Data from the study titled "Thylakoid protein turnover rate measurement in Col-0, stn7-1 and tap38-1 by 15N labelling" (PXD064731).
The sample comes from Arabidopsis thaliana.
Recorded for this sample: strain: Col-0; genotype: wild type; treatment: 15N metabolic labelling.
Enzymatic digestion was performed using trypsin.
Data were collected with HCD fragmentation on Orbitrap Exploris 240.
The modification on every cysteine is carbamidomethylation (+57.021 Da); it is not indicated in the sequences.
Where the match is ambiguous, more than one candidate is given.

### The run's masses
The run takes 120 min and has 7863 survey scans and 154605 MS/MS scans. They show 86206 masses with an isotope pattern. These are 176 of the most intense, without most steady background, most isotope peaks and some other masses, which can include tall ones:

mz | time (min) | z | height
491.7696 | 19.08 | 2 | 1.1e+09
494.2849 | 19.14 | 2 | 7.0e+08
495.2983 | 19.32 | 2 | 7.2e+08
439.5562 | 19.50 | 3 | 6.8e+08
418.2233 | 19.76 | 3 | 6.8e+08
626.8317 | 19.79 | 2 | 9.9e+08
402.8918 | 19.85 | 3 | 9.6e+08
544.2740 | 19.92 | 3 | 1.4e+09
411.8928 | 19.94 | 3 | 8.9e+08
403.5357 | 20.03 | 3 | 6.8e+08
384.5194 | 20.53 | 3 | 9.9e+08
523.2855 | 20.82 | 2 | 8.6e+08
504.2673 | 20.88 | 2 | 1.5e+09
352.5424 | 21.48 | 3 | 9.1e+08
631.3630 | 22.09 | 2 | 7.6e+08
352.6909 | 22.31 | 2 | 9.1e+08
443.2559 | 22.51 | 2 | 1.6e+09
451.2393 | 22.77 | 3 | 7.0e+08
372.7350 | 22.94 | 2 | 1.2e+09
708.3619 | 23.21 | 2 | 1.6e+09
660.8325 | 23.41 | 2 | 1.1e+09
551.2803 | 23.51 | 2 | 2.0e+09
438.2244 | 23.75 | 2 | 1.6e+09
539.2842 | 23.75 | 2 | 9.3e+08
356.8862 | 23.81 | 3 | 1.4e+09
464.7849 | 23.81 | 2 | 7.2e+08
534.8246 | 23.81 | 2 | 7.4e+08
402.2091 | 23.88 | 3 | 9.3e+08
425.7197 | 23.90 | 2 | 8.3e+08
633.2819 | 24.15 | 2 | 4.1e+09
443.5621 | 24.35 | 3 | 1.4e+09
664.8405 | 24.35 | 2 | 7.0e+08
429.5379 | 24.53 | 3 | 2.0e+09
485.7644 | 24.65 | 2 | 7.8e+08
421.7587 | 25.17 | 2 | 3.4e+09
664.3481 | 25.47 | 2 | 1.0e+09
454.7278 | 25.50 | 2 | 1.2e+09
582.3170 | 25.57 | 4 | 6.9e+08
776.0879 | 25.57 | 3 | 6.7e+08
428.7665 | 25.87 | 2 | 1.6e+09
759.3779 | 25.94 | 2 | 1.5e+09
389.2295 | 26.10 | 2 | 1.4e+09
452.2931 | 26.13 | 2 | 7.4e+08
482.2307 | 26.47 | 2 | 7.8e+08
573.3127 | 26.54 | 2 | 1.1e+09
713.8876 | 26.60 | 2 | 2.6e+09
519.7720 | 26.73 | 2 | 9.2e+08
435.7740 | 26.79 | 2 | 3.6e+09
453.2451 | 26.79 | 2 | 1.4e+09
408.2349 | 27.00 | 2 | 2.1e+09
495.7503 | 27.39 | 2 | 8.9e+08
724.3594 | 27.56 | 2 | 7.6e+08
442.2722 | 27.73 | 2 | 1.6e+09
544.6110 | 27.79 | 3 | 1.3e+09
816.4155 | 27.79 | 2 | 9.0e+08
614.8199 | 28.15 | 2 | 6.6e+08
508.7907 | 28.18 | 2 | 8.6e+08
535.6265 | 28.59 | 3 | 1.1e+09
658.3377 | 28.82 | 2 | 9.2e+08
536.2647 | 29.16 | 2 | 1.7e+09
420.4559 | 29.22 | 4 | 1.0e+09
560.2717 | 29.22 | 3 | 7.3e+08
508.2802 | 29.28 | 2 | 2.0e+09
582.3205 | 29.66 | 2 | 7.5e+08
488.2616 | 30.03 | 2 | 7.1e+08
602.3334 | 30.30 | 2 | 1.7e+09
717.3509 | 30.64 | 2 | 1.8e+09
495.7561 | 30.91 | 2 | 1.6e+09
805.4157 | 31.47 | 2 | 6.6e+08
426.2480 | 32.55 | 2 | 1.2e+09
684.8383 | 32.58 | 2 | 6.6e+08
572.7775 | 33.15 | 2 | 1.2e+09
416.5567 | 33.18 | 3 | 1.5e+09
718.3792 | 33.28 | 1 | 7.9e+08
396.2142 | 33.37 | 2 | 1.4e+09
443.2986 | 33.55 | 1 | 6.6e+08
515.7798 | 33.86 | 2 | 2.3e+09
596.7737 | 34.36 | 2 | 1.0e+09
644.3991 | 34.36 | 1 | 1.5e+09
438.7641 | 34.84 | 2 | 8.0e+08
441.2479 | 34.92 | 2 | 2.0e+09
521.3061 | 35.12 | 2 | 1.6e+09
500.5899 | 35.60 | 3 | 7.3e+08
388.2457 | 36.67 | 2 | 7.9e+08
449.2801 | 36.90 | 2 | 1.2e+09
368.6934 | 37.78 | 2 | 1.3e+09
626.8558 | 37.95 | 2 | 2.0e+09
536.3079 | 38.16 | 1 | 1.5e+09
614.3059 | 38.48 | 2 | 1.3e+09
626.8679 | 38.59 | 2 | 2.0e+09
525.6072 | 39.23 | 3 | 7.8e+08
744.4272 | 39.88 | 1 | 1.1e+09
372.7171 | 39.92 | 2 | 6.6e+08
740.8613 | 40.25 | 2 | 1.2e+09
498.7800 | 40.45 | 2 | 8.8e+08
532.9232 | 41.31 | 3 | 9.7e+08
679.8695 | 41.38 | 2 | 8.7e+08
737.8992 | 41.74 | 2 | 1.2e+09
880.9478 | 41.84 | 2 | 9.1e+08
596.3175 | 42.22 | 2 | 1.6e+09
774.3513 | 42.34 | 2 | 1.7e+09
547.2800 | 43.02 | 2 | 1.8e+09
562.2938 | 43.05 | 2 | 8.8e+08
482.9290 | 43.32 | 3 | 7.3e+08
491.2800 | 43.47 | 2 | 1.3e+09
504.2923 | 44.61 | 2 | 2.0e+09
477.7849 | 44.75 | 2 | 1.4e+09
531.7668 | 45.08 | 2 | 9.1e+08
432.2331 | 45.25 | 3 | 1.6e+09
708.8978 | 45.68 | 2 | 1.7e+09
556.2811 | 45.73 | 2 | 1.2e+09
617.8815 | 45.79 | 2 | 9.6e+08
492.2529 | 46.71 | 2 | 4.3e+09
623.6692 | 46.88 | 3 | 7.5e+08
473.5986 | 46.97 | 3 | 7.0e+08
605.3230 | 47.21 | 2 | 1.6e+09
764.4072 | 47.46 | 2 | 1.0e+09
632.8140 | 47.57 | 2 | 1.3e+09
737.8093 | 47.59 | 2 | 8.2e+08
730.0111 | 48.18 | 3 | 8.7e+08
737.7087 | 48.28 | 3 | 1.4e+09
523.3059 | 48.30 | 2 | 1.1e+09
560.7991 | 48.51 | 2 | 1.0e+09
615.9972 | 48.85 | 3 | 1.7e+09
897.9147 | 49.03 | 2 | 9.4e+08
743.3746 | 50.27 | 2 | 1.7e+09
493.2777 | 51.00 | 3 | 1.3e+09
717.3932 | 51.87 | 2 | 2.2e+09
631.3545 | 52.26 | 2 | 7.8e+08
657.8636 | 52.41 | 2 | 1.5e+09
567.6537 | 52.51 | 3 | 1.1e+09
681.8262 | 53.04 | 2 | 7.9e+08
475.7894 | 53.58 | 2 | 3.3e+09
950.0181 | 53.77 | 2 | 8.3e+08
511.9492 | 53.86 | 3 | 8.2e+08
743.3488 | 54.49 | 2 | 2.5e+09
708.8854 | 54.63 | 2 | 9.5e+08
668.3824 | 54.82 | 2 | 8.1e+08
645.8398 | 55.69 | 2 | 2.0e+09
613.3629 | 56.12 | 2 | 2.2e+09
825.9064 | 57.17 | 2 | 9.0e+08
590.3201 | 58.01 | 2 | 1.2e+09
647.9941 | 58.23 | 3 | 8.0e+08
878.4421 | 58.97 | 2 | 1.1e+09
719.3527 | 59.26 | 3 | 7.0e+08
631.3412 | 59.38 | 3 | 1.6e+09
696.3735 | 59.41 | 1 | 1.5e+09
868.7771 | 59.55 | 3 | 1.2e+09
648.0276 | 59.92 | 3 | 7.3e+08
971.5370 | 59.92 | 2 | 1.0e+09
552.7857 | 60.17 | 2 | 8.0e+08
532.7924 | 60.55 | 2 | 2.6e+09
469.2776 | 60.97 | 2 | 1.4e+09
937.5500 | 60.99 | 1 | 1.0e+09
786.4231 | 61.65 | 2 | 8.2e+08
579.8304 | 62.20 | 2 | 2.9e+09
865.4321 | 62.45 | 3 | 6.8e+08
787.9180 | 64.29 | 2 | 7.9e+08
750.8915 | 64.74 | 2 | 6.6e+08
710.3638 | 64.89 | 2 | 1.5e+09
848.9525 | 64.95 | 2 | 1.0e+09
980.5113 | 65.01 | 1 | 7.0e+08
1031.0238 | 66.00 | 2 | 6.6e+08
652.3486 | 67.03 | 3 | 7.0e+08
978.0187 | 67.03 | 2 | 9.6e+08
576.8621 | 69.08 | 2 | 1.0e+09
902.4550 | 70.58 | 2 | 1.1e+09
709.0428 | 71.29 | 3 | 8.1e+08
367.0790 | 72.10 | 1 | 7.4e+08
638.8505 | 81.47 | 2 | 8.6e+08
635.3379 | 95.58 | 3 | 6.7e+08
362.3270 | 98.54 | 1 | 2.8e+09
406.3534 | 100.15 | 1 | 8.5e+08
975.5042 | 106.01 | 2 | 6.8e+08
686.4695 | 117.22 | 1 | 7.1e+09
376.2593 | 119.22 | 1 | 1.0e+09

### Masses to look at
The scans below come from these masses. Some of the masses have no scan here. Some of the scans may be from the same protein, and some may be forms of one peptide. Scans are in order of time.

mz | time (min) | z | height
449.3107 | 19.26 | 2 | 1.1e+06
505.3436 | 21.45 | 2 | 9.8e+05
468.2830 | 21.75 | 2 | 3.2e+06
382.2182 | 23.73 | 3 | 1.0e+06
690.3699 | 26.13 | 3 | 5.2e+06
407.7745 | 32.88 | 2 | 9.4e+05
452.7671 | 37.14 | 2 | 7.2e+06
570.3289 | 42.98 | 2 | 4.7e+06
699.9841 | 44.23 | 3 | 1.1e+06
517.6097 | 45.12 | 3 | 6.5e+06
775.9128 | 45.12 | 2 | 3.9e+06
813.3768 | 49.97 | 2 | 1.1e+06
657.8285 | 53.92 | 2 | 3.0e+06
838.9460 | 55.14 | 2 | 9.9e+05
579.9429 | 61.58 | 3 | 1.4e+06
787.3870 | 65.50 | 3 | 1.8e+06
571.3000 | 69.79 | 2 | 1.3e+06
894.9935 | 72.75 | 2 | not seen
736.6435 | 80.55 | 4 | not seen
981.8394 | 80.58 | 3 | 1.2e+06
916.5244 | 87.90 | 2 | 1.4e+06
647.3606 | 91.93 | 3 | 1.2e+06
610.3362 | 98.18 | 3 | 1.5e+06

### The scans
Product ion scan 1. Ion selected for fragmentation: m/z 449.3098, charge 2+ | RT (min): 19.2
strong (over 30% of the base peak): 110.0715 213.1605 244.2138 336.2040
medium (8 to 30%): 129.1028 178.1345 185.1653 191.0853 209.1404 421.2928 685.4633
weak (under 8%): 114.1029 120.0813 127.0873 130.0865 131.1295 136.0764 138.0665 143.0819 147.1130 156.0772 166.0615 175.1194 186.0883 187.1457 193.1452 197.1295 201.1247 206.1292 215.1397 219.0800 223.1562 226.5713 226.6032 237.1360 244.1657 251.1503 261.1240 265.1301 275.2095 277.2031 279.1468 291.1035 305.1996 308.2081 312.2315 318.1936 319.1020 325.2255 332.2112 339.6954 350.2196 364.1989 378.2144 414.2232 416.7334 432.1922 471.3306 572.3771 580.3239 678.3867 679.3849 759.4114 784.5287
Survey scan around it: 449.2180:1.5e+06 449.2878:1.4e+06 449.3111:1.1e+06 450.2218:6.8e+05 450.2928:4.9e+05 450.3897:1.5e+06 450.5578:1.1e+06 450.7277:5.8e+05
Match: LVITPVKK [0.99]
Ion assignments: y1-H2O at 129.10; y1-NH3 at 130.09; y1 at 147.11; a2 at 185.17; b2 at 213.16; y2 at 275.21; y4 at 471.33; y5 at 572.38; y6 at 685.46; y7 at 784.53

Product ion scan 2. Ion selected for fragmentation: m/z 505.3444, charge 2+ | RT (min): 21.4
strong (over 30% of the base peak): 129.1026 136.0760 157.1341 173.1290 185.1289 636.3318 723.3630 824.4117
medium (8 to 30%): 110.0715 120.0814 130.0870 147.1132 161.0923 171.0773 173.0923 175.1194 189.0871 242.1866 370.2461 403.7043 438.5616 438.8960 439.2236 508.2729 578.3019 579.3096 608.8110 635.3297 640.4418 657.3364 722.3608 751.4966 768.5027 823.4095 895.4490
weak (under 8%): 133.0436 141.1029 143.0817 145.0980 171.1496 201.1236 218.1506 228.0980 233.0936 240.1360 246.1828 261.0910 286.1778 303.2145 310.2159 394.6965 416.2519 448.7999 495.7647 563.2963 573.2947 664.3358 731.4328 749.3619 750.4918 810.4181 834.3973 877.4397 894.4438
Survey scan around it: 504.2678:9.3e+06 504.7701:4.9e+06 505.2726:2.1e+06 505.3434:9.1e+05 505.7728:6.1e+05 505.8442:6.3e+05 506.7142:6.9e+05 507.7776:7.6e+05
Match: LKQPIVIAK [0.90]
Ion assignments: y1-H2O at 129.10; y1-NH3 at 130.09; y1 at 147.11; y2-NH3 at 201.12; y2 at 218.15; b2 at 242.19; b3 at 370.25; y8(2+) at 448.80; y6 at 640.44; y7 at 768.50
Probably co-isolated: LATSGANFAR (2+, m/z 504.27): y1 at 175.12; b2 at 185.13; b3 at 286.18; y6 at 635.33; y7 at 722.36; y8 at 823.41; y9 at 894.44

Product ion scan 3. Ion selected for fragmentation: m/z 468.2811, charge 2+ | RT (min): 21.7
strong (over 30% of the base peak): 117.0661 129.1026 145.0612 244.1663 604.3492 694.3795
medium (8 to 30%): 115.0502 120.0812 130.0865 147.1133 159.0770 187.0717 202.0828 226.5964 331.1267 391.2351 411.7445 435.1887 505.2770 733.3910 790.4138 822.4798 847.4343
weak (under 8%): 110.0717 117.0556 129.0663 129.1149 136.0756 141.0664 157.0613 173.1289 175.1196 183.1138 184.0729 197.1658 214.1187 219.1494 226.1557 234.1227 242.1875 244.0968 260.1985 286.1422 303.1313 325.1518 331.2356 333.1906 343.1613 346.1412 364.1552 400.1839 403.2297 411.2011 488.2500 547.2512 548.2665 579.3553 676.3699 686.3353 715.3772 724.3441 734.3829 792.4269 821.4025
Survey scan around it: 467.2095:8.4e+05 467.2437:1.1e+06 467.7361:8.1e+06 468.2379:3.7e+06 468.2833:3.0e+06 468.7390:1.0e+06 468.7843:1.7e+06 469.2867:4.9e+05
Match: IKDTFALK [0.99]
Ion assignments: immonium F at 120.08; y1-H2O at 129.10; y1-NH3 at 130.09; y1 at 147.11; b2 at 242.19; y2 at 260.20; y3 at 331.24; DTF-H2O internal at 346.14; DTF internal at 364.16; y7-NH3(2+) at 403.23; y7(2+) at 411.74; DTFA internal at 435.19; y5 at 579.36; b6 at 676.37; y6 at 694.38; y7 at 822.48
Probably co-isolated: SGGEVNFPK (2+, m/z 467.74): b2 at 145.06; b3 at 202.08; y2 at 244.17; b4 at 331.13; y3 at 391.24; y4 at 505.28; y5 at 604.35; y6 at 733.39; y7 at 790.41; y8 at 847.43

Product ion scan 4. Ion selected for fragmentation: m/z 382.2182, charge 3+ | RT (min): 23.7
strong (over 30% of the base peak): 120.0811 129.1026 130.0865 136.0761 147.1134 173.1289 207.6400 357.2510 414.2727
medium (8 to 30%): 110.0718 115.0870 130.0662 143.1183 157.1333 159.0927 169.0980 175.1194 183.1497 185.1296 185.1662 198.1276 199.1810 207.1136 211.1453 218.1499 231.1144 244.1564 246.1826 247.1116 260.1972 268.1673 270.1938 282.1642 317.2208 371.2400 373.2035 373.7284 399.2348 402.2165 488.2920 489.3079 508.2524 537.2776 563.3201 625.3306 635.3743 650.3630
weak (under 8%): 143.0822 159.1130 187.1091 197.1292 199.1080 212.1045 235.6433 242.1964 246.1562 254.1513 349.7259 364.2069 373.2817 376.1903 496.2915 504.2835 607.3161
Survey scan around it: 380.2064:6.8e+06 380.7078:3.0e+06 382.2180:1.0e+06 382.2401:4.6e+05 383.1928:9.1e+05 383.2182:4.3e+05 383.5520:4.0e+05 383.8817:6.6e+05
Match: RLEPEYPLK [0.99]
Ion assignments: y1-H2O at 129.10; y1-NH3 at 130.09; immonium Y at 136.08; y1 at 147.11; a2 at 242.20; y2 at 260.20; b2 at 270.19; y3 at 357.25; a3 at 371.24; b3 at 399.23; b4 at 496.29; b5-H2O at 607.32; b5 at 625.33

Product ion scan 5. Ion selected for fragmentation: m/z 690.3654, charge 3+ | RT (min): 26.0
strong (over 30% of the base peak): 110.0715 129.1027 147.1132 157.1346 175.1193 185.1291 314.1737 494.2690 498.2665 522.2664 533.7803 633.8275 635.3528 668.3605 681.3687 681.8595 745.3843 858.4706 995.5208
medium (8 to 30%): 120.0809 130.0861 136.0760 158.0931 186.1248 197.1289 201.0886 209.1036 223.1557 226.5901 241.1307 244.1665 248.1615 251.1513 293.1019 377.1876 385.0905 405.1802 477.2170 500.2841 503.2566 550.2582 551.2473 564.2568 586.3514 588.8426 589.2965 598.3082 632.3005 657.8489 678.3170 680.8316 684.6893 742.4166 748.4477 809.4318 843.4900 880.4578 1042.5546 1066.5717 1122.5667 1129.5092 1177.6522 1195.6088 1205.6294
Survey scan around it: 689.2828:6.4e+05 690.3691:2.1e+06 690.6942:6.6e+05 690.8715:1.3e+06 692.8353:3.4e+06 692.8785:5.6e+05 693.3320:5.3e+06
Match: [Gln->pyro-Glu]-QISNCGHLPHVEKPAAVTK [0.90]
Ion assignments: immonium H at 110.07; y1-H2O at 129.10; y1-NH3 at 130.09; y1 at 147.11; a2 at 197.13; y2 at 248.16; b10(2+) at 564.26; y6 at 586.35; y11(2+) at 588.84; b12(2+) at 678.32; prec-NH3(3+) at 684.69; y14(2+) at 742.42; y8 at 843.49

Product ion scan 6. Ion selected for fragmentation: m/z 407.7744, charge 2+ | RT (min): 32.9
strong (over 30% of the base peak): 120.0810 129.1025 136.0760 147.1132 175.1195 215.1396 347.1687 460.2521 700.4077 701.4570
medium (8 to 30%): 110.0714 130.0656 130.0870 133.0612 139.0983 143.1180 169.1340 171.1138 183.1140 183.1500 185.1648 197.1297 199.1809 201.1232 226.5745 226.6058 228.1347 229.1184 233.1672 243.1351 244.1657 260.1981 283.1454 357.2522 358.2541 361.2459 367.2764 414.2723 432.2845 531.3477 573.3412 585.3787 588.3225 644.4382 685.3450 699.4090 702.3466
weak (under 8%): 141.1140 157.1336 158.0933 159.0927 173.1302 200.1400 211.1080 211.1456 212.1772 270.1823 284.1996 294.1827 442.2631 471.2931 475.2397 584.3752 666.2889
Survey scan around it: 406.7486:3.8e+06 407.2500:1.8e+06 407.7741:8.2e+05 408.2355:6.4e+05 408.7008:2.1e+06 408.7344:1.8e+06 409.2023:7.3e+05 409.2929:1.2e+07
Match: LGLVATIK [0.99]
Ion assignments: y1-H2O at 129.10; y1-NH3 at 130.09; a2 at 143.12; y1 at 147.11; b2 at 171.11; y2 at 260.20; GLV internal at 270.18; b3 at 284.20; y3 at 361.25; y4-H2O at 414.27; y4 at 432.28; y5 at 531.35; y6 at 644.44; y7 at 701.46

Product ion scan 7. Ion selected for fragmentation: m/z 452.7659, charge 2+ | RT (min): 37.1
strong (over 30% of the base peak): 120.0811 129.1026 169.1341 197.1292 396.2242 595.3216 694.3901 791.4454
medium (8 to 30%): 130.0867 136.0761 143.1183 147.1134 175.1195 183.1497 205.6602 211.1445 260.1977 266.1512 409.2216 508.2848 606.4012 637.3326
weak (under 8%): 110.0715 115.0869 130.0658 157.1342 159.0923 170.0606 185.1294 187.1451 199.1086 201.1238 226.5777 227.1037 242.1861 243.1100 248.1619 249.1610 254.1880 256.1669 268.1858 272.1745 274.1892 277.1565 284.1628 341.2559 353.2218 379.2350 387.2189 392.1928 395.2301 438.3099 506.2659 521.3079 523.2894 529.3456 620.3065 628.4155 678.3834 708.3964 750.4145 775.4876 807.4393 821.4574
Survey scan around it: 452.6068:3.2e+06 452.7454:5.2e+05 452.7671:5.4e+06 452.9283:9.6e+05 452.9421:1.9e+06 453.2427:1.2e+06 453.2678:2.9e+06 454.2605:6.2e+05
Match: LPVSVSFR [0.99]
Ion assignments: immonium F at 120.08; PV-CO internal at 169.13; y1 at 175.12; a2 at 183.15; PV internal at 197.13; b2 at 211.14; PVS-H2O internal at 266.15; PVS internal at 284.16; b4-H2O at 379.24; y7-H2O(2+) at 387.22; y3-NH3 at 392.19; y7(2+) at 396.22; y3 at 409.22; y4 at 508.28; y5 at 595.32; y6 at 694.39; y7 at 791.45
Probably co-isolated: LKVPPALNQFTK (3+, m/z 452.61): y1 at 147.11; b2 at 242.19; y2 at 248.16; b3 at 341.26; y3 at 395.23; b4 at 438.31; y4 at 523.29; b6 at 606.40; y5 at 637.33; y6 at 750.41; y7 at 821.46

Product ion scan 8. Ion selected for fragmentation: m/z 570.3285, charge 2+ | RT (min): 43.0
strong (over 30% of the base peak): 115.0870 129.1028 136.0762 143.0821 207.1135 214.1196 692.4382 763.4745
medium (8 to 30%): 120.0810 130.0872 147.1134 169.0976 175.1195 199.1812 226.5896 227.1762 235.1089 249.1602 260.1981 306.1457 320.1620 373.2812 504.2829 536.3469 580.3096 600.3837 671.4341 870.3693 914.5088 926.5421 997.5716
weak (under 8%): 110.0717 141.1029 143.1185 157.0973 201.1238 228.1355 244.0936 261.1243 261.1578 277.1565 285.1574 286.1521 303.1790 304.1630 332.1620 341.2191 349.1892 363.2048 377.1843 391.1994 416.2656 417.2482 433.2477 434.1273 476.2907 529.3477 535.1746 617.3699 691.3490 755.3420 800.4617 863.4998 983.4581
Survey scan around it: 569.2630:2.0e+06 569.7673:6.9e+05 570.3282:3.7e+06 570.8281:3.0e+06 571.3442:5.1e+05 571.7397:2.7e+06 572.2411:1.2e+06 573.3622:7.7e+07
Match: AAAYAGVYLLK [0.99]
Ion assignments: a2 at 115.09; y1-H2O at 129.10; y1-NH3 at 130.09; immonium Y at 136.08; b2 at 143.08; y1 at 147.11; GV internal at 157.10; LL-CO internal at 199.18; AY-CO internal at 207.11; b3 at 214.12; LL internal at 227.18; AGV internal at 228.14; AY internal at 235.11; YL-CO internal at 249.16; y2 at 260.20; YL internal at 277.16; AAY internal at 306.15; GVY internal at 320.16; a4 at 349.19; y3 at 373.28; b4 at 377.18; YAGV internal at 391.20; GVYL internal at 433.25; y4 at 536.35; y6 at 692.44; y7 at 763.47; y8 at 926.54; y9 at 997.57

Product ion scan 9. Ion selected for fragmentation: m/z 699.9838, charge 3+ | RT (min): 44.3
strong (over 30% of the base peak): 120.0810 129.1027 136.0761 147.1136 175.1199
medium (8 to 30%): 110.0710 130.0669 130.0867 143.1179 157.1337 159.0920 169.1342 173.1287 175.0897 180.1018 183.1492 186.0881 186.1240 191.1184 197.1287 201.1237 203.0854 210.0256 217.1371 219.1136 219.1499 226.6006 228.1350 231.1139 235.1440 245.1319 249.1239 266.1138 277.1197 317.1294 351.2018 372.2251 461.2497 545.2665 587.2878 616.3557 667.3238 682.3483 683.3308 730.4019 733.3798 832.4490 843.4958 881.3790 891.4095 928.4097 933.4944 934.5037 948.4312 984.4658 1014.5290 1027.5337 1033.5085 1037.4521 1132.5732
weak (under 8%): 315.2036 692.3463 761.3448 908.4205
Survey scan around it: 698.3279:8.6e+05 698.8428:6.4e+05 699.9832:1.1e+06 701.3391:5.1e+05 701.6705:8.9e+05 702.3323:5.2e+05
Match: MANVEDLCKEFDTPDSAR [0.90]
Ion assignments: immonium F at 120.08; a2 at 175.09; y1 at 175.12; b2 at 203.09; b3 at 317.13; y5 at 545.27; y7 at 761.34; y15(2+) at 891.41; y8 at 908.42; y16(2+) at 948.43; y9 at 1037.45

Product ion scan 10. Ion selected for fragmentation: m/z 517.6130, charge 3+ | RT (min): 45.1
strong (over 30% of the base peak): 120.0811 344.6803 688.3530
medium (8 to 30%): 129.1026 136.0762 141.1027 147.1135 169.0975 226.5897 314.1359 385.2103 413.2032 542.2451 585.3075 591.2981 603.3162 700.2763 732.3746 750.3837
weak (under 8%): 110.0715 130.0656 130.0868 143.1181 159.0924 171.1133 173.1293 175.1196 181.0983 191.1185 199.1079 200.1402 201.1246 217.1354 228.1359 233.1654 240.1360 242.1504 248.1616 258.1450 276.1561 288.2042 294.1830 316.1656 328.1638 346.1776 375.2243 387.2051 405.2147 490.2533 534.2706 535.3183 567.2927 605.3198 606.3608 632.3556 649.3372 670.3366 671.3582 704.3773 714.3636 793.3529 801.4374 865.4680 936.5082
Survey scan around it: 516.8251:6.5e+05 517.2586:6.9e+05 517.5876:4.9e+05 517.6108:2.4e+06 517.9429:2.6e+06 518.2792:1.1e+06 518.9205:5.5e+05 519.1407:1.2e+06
Match: EKFPTFLPTDVEK [0.99]
Ion assignments: immonium F at 120.08; y1-H2O at 129.10; y1-NH3 at 130.09; y1 at 147.11; PT-CO internal at 171.11; PT-H2O internal at 181.10; PT internal at 199.11; b2-H2O at 240.14; b2 at 258.15; y2 at 276.16; PTD internal at 314.14; FPT-H2O internal at 328.16; y6(2+) at 344.68; FPT internal at 346.18; y3 at 375.22; b3-H2O at 387.21; b3 at 405.21; PTDV internal at 413.20; y4 at 490.25; PTDVE internal at 542.25; b5-H2O at 585.31; y5 at 591.30; b5 at 603.32; y6-H2O at 670.34; y6 at 688.35; b6-H2O at 732.37; b6 at 750.38; y7 at 801.44

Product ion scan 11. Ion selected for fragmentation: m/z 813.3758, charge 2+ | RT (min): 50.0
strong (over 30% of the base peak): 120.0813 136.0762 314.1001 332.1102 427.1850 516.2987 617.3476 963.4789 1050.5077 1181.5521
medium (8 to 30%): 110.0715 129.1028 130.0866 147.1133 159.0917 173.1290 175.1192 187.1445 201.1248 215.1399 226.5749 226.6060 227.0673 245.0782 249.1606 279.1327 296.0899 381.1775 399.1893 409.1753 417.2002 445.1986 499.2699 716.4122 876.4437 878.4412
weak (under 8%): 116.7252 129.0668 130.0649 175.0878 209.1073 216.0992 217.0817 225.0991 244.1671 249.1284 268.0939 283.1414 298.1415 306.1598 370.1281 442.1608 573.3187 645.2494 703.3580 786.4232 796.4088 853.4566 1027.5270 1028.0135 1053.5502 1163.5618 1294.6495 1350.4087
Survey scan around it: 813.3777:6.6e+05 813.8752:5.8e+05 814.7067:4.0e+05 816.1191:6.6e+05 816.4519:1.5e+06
Match: EDSIMSSCVTPLMR [0.99]
Ion assignments: SI-CO internal at 173.13; y1 at 175.12; SI internal at 201.12; a2 at 217.08; b2-H2O at 227.07; b2 at 245.08; y2 at 306.16; b3-H2O at 314.10; b3 at 332.11; a4 at 417.20; b4-H2O at 427.19; b4 at 445.20; y4-NH3 at 499.27; y4 at 516.30; y5 at 617.35; b6-H2O at 645.25; y6 at 716.41; y7 at 876.44; y8 at 963.48; y9 at 1050.51; y10 at 1181.55; y11 at 1294.65

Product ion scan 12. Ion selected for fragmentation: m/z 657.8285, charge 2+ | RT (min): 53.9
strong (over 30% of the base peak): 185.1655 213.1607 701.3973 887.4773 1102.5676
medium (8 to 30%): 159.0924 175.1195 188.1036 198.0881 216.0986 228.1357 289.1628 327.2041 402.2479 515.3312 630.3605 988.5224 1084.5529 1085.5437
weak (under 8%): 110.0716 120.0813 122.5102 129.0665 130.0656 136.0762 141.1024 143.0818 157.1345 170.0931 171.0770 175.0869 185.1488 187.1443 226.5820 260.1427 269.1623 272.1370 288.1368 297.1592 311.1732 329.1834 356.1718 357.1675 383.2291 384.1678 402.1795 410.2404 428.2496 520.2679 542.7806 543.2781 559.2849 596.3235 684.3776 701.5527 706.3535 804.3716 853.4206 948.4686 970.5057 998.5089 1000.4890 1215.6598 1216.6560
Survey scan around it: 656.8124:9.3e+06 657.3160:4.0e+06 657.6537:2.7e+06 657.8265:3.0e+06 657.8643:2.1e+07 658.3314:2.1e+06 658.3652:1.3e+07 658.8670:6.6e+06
Match: GASVFFFPEGTR [0.90]
Ion assignments: immonium F at 120.08; b2 at 129.07; y1 at 175.12; a3 at 188.10; b3-H2O at 198.09; b3 at 216.10; b4-H2O at 297.16; y5 at 559.28; y6 at 706.35; b8 at 853.42; y8 at 1000.49
Probably co-isolated: VINTWADIINR (2+, m/z 657.86): b2 at 213.16; y2 at 289.16; b3 at 327.20; y3 at 402.25; b4 at 428.25; y4 at 515.33; y5 at 630.36; y6 at 701.40; y7 at 887.48; y8 at 988.52; y9 at 1102.57

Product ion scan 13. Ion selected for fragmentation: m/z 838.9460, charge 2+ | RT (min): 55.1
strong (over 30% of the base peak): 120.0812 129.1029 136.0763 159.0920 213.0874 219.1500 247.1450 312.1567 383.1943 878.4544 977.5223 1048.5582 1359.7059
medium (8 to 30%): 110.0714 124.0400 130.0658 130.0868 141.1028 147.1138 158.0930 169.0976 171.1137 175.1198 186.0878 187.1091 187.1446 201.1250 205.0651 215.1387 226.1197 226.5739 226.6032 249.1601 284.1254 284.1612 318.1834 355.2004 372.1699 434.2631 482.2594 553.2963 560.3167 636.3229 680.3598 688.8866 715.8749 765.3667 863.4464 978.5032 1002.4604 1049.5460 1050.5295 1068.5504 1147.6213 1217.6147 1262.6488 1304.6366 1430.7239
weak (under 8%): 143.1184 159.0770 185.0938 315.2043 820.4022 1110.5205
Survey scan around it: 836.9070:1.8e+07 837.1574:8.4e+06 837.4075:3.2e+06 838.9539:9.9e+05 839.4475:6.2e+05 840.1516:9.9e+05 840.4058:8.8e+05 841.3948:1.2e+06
Match: FVAPDVAVLESDSTVK [0.99]
Ion assignments: immonium F at 120.08; y1-H2O at 129.10; y1-NH3 at 130.09; AP-CO internal at 141.10; VA-CO internal at 143.12; y1 at 147.11; AP internal at 169.10; VA internal at 171.11; PD-CO internal at 185.09; TV internal at 201.13; PD internal at 213.09; a2 at 219.15; b2 at 247.15; APD internal at 284.13; PDV internal at 312.16; b3 at 318.18; VAPD internal at 383.19; y4 at 434.26; y6 at 636.32; y13(2+) at 680.36; y14(2+) at 715.87; y7 at 765.37; y8 at 878.45; y9 at 977.52; y10 at 1048.56; y11 at 1147.62; y12 at 1262.65; y13 at 1359.71

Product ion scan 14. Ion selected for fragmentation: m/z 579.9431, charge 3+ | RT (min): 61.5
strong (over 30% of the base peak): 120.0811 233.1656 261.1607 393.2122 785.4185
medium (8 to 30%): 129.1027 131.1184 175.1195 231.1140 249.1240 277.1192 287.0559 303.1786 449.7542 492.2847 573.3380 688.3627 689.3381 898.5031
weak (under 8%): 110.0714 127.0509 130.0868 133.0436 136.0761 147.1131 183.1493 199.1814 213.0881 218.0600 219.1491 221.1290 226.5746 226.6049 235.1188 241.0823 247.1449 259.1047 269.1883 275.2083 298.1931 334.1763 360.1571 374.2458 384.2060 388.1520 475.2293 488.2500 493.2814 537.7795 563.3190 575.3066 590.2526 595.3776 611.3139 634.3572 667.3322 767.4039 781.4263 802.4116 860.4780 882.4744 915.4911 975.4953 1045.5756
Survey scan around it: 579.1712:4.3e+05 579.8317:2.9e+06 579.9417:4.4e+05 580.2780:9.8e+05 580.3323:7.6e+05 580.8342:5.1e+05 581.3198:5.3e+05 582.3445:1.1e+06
Match: [Gln->pyro-Glu]-QFEEFVDSFHVDKK [0.99]
Ion assignments: immonium H at 110.07; immonium F at 120.08; y1-H2O at 129.10; y1-NH3 at 130.09; y1 at 147.11; a2 at 231.11; b2 at 259.10; y2 at 275.21; a3 at 360.16; b3 at 388.15; y8(2+) at 488.25; y9(2+) at 537.78; y10(2+) at 611.31; y11-NH3(2+) at 667.33; y7 at 860.48; y8 at 975.50
Probably co-isolated: IFLPDGLLDR (2+, m/z 579.83): y1 at 175.12; b2 at 261.16; b3 at 374.25; y5 at 573.34; y6 at 688.36; y7 at 785.42; y8 at 898.50; y9 at 1045.58

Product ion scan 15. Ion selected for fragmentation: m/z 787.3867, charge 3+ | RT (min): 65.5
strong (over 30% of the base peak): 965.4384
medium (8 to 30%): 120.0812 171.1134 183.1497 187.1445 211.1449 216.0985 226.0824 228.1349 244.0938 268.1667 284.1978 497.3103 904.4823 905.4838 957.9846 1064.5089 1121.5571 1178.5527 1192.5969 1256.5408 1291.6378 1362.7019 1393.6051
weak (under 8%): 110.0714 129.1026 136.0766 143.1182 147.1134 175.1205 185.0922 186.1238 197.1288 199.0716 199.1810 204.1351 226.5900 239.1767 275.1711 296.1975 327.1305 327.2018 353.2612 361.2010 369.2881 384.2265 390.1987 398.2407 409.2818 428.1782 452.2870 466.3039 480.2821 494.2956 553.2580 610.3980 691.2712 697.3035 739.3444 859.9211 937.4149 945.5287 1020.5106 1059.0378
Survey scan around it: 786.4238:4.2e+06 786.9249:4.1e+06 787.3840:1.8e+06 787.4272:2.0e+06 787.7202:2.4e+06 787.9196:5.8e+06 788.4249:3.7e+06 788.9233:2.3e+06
Match: NETTPVVLLHGFDSSCLEWR [0.90]
Ion assignments: immonium H at 110.07; immonium F at 120.08; y1 at 175.12; a2 at 216.10; b2-H2O at 226.08; b2 at 244.09; PVV internal at 296.20; b3-H2O at 327.13; y2 at 361.20; PVVL internal at 409.28; b4-H2O at 428.18; y11(2+) at 697.30; y14(2+) at 859.92; y7 at 937.41; y16(2+) at 957.98; y18(2+) at 1059.04; y10 at 1256.54; y11 at 1393.61
Probably co-isolated: IGIINVPEWYDAGK (2+, m/z 787.92): y1 at 147.11; b2 at 171.11; y2 at 204.14; y3 at 275.17; b3 at 284.20; y4 at 390.20; b6 at 610.40; y6 at 739.34; y8 at 965.44; y9 at 1064.51; y10 at 1178.55; y11 at 1291.64

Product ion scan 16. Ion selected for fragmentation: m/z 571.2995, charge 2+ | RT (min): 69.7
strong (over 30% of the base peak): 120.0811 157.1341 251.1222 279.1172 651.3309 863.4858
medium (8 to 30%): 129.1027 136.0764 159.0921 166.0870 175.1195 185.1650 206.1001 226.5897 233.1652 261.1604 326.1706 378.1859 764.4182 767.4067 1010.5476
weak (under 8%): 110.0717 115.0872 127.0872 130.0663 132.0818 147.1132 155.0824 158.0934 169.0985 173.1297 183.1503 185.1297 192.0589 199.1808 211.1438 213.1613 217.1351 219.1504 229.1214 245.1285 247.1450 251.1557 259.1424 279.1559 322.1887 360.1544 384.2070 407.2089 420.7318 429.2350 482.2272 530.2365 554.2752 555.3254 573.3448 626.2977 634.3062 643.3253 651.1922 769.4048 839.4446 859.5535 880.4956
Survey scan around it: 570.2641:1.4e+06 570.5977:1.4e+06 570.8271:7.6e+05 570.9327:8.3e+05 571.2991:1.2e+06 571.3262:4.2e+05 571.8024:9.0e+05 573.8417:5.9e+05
Match: MFVIEVEFK [0.50]
Ion assignments: immonium F at 120.08; y1-H2O at 129.10; y1 at 147.11; VI-CO internal at 185.17; VI internal at 213.16; FV-CO internal at 219.15; FV internal at 247.15; a2 at 251.12; b2 at 279.12; y5(2+) at 326.17; b3 at 378.19; y5-NH3 at 634.31; y5 at 651.33; y6 at 764.42; y7 at 863.49; y8 at 1010.55

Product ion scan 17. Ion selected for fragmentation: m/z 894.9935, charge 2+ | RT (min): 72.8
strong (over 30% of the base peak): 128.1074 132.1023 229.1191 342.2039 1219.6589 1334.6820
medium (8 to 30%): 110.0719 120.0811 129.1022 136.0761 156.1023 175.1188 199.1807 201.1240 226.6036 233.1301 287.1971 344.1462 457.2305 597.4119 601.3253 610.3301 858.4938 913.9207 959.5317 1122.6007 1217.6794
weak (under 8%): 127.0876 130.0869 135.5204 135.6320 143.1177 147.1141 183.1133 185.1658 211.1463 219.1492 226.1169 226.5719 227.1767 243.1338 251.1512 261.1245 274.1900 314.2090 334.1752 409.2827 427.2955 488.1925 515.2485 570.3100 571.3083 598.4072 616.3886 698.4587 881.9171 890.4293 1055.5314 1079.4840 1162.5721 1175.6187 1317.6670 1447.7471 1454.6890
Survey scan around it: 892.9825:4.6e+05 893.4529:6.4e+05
Match: LDLIDPYTCTPLIVR [0.90]
Ion assignments: immonium Y at 136.08; y1 at 175.12; LI-CO internal at 199.18; a2 at 201.12; PL internal at 211.15; LI internal at 227.18; b2 at 229.12; PY-CO internal at 233.13; PY internal at 261.12; y2 at 274.19; a3 at 314.21; b3 at 342.20; DLID internal at 457.23; b5 at 570.31; y5 at 597.41; y10-H2O(2+) at 601.33; y10(2+) at 610.33; y6 at 698.46; y7 at 858.49; y8 at 959.53; y9 at 1122.60; y10 at 1219.66; y11-NH3 at 1317.67; y11 at 1334.68; y12 at 1447.75

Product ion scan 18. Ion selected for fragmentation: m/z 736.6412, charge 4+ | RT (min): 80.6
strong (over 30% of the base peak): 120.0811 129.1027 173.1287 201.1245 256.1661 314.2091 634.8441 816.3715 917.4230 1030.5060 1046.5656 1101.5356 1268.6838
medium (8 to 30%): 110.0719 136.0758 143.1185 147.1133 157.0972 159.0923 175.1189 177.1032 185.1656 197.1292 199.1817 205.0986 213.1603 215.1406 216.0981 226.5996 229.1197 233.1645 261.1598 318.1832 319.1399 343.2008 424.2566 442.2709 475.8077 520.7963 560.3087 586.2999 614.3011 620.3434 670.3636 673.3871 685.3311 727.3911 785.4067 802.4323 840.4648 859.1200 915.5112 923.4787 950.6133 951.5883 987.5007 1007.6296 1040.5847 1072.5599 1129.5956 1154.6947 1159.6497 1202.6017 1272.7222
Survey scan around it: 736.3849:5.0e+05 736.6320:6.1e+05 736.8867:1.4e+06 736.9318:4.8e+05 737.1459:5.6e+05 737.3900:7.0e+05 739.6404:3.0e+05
Match: SQFTELISGLGDQDLAPMSLGLSHSLAR [0.60]
Ion assignments: immonium H at 110.07; immonium F at 120.08; y1 at 175.12; b2 at 216.10; LIS internal at 314.21; y10(2+) at 520.80; y12(2+) at 634.84; y6 at 670.36; y8 at 840.46; y10 at 1040.58; y12 at 1268.68

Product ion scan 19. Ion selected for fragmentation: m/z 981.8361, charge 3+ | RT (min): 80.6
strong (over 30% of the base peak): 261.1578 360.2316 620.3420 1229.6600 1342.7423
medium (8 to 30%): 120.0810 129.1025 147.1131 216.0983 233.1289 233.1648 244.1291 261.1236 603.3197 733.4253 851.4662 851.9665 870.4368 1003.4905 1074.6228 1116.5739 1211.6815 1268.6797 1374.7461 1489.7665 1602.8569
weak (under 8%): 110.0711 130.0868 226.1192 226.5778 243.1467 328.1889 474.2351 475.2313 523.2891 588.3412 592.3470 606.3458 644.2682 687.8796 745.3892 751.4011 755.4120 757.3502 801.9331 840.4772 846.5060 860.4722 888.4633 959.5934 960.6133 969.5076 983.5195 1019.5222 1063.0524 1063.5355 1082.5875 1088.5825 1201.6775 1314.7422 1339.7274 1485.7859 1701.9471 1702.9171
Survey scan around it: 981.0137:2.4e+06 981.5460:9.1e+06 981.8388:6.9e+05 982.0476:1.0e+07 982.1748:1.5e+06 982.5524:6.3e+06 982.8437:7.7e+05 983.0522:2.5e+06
Match: SQFTELISGLGDQDLAPMSLGLSHSLAR [0.60]
Ion assignments: immonium H at 110.07; immonium F at 120.08; b2 at 216.10; y8 at 840.48; b8-H2O at 888.46; y20(2+) at 1019.52; y21(2+) at 1063.05; b11-NH3 at 1116.57; y12 at 1268.68; y13 at 1339.73

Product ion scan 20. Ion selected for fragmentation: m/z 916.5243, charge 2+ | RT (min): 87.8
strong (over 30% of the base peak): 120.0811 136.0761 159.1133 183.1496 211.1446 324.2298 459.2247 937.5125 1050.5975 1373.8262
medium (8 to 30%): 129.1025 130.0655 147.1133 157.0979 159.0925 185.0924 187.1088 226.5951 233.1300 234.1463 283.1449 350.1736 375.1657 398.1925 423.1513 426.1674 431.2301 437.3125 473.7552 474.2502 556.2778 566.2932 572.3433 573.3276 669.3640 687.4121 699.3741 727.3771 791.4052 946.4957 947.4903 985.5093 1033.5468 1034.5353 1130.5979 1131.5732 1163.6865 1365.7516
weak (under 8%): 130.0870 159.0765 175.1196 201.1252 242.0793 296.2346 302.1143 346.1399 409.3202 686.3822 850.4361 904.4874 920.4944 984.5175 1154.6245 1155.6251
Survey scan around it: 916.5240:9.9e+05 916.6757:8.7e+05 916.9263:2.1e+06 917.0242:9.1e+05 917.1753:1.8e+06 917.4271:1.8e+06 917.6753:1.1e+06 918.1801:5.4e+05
Match: [Gln->pyro-Glu]-QSFLPLILPINHDTLK [0.99]
Ion assignments: immonium F at 120.08; y1-H2O at 129.10; y1-NH3 at 130.09; y1 at 147.11; LPL internal at 324.23; b3 at 346.14; a4 at 431.23; LPLI internal at 437.31; b4 at 459.22; b5 at 556.28; b6 at 669.36; y12(2+) at 687.41; y6 at 727.38; y8-NH3 at 920.49; y8 at 937.51; y9 at 1050.60; y10 at 1163.69; y12 at 1373.83
Probably co-isolated: SVYFDLEDLGNTTGQWDVYGSDAPSPYNPLQSK (4+, m/z 916.68): b2 at 187.11; y2 at 234.15; b3 at 350.17; y5 at 572.34; y6 at 686.38; y8 at 946.50

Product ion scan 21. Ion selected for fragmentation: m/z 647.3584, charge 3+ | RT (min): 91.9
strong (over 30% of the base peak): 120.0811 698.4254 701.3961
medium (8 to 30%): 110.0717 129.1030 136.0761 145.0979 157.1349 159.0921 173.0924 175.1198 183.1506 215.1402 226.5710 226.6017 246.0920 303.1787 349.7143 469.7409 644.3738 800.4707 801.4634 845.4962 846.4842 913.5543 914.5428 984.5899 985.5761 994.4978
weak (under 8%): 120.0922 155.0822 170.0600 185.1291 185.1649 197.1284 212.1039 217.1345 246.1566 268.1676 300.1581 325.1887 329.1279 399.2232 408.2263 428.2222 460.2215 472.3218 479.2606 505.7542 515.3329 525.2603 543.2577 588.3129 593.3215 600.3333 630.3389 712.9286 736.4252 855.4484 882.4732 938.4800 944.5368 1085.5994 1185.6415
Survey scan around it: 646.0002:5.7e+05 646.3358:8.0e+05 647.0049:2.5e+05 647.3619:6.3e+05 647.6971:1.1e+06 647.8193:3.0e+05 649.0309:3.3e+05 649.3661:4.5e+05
Match: MNTIAPNLTALVGELVGAR [0.99]
Ion assignments: y1 at 175.12; b2 at 246.09; y2 at 246.16; GEL internal at 300.16; y3 at 303.18; PNL internal at 325.19; b3-H2O at 329.13; LVGE internal at 399.22; b4 at 460.22; y5 at 515.33; y6 at 644.37; y7 at 701.40; y8 at 800.47; b8 at 855.45; y9 at 913.55; b9-H2O at 938.48; y10 at 984.59

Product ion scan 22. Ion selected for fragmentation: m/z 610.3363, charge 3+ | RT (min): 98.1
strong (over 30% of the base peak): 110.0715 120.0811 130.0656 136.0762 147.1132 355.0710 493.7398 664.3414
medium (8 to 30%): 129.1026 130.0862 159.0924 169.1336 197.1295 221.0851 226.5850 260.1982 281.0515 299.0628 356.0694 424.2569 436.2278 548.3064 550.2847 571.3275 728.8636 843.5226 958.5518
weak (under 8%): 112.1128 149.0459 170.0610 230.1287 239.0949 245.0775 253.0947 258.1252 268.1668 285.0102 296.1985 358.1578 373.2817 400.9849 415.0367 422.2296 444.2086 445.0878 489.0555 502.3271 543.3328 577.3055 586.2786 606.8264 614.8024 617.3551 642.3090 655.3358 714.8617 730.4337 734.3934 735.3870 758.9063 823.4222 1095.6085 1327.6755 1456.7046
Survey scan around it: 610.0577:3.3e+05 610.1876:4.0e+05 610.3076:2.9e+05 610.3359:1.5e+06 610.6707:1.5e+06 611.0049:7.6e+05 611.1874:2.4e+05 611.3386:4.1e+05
Match: NVEERSVRDLEELLK [0.55]
Ion assignments: y1-H2O at 129.10; y1-NH3 at 130.09; y1 at 147.11; y2 at 260.20; y3 at 373.28; y4 at 502.33; b11-H2O(2+) at 655.34; b11(2+) at 664.34; b12(2+) at 728.86; y12-NH3(2+) at 735.39; b11 at 1327.68; b12 at 1456.70

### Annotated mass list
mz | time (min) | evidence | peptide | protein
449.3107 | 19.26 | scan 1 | LVITPVKK | At1g29880
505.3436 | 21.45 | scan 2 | LKQPIVIAK | PDIL5-2
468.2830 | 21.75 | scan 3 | IKDTFALK | AB hydrolase-1 domain-containing protein (A0A654E9N9)
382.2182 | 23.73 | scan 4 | RLEPEYPLK | BAG7
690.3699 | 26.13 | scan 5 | [Gln->pyro-Glu]-QISNCGHLPHVEKPAAVTK | AB hydrolase-1 domain-containing protein (A0A654E9N9)
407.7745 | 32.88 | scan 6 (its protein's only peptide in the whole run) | LGLVATIK | TFIIB1 (or a close relative) (rests on one peptide)
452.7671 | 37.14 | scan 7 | LPVSVSFR | AB hydrolase-1 domain-containing protein (A0A654E9N9)
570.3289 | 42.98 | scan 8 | AAAYAGVYLLK | AB hydrolase-1 domain-containing protein (A0A654E9N9)
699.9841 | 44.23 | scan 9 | MANVEDLCKEFDTPDSAR | NOP5-2
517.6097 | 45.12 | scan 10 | EKFPTFLPTDVEK | AB hydrolase-1 domain-containing protein (A0A654E9N9)
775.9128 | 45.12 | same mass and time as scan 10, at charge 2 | EKFPTFLPTDVEK | AB hydrolase-1 domain-containing protein (A0A654E9N9)
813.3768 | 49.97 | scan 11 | EDSIMSSCVTPLMR | AB hydrolase-1 domain-containing protein (A0A654E9N9)
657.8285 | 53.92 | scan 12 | GASVFFFPEGTR | LPAT1
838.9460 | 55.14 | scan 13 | FVAPDVAVLESDSTVK | PDIL5-2
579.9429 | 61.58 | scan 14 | [Gln->pyro-Glu]-QFEEFVDSFHVDKK | PDIL5-2
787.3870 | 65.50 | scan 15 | NETTPVVLLHGFDSSCLEWR | AB hydrolase-1 domain-containing protein (A0A654E9N9)
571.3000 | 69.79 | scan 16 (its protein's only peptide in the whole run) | MFVIEVEFK (uncertain) | DCD (Development and Cell Death) domain protein (A0A1P8AYJ0), if the peptide is right (rests on one peptide)
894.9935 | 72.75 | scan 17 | LDLIDPYTCTPLIVR | BAG7
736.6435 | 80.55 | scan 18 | SQFTELISGLGDQDLAPMSLGLSHSLAR (uncertain) | NOP5-2, if the peptide is right
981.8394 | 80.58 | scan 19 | SQFTELISGLGDQDLAPMSLGLSHSLAR (uncertain) | NOP5-2, if the peptide is right
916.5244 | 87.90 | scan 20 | [Gln->pyro-Glu]-QSFLPLILPINHDTLK | PDIL5-2
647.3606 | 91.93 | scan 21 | MNTIAPNLTALVGELVGAR | NOP5-2 (or a close relative)
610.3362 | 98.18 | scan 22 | NVEERSVRDLEELLK (uncertain) | -

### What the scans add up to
- Scans 2, 13, 14 and 20: 4 peptides of Protein disulfide-isomerase 5-2 (PDIL5-2, Q94F09). These scans cover residues 81-89, 137-152, 238-253 and 301-314 of its 440 residues.
- Scans 3, 5, 7, 8, 10, 11 and 15: 7 peptides of AB hydrolase-1 domain-containing protein (AN1_LOCUS1498, A0A654E9N9). These scans cover residues 30-50, 58-99, 199-209 and 302-320 of its 339 residues.
- Scans 4 and 17: 2 peptides of BAG family molecular chaperone regulator 7 (BAG7, Q9LVA0). These scans cover residues 7-21 and 82-90 of its 446 residues.
- Scans 9 and 21: 2 peptides of Probable nucleolar protein 5-2 (NOP5-2, Q9MAB3). These scans cover residues 23-40 and 278-296 of its 533 residues. 1 of the peptides could also come from a close relative. Scans 18 and 19 may belong here too.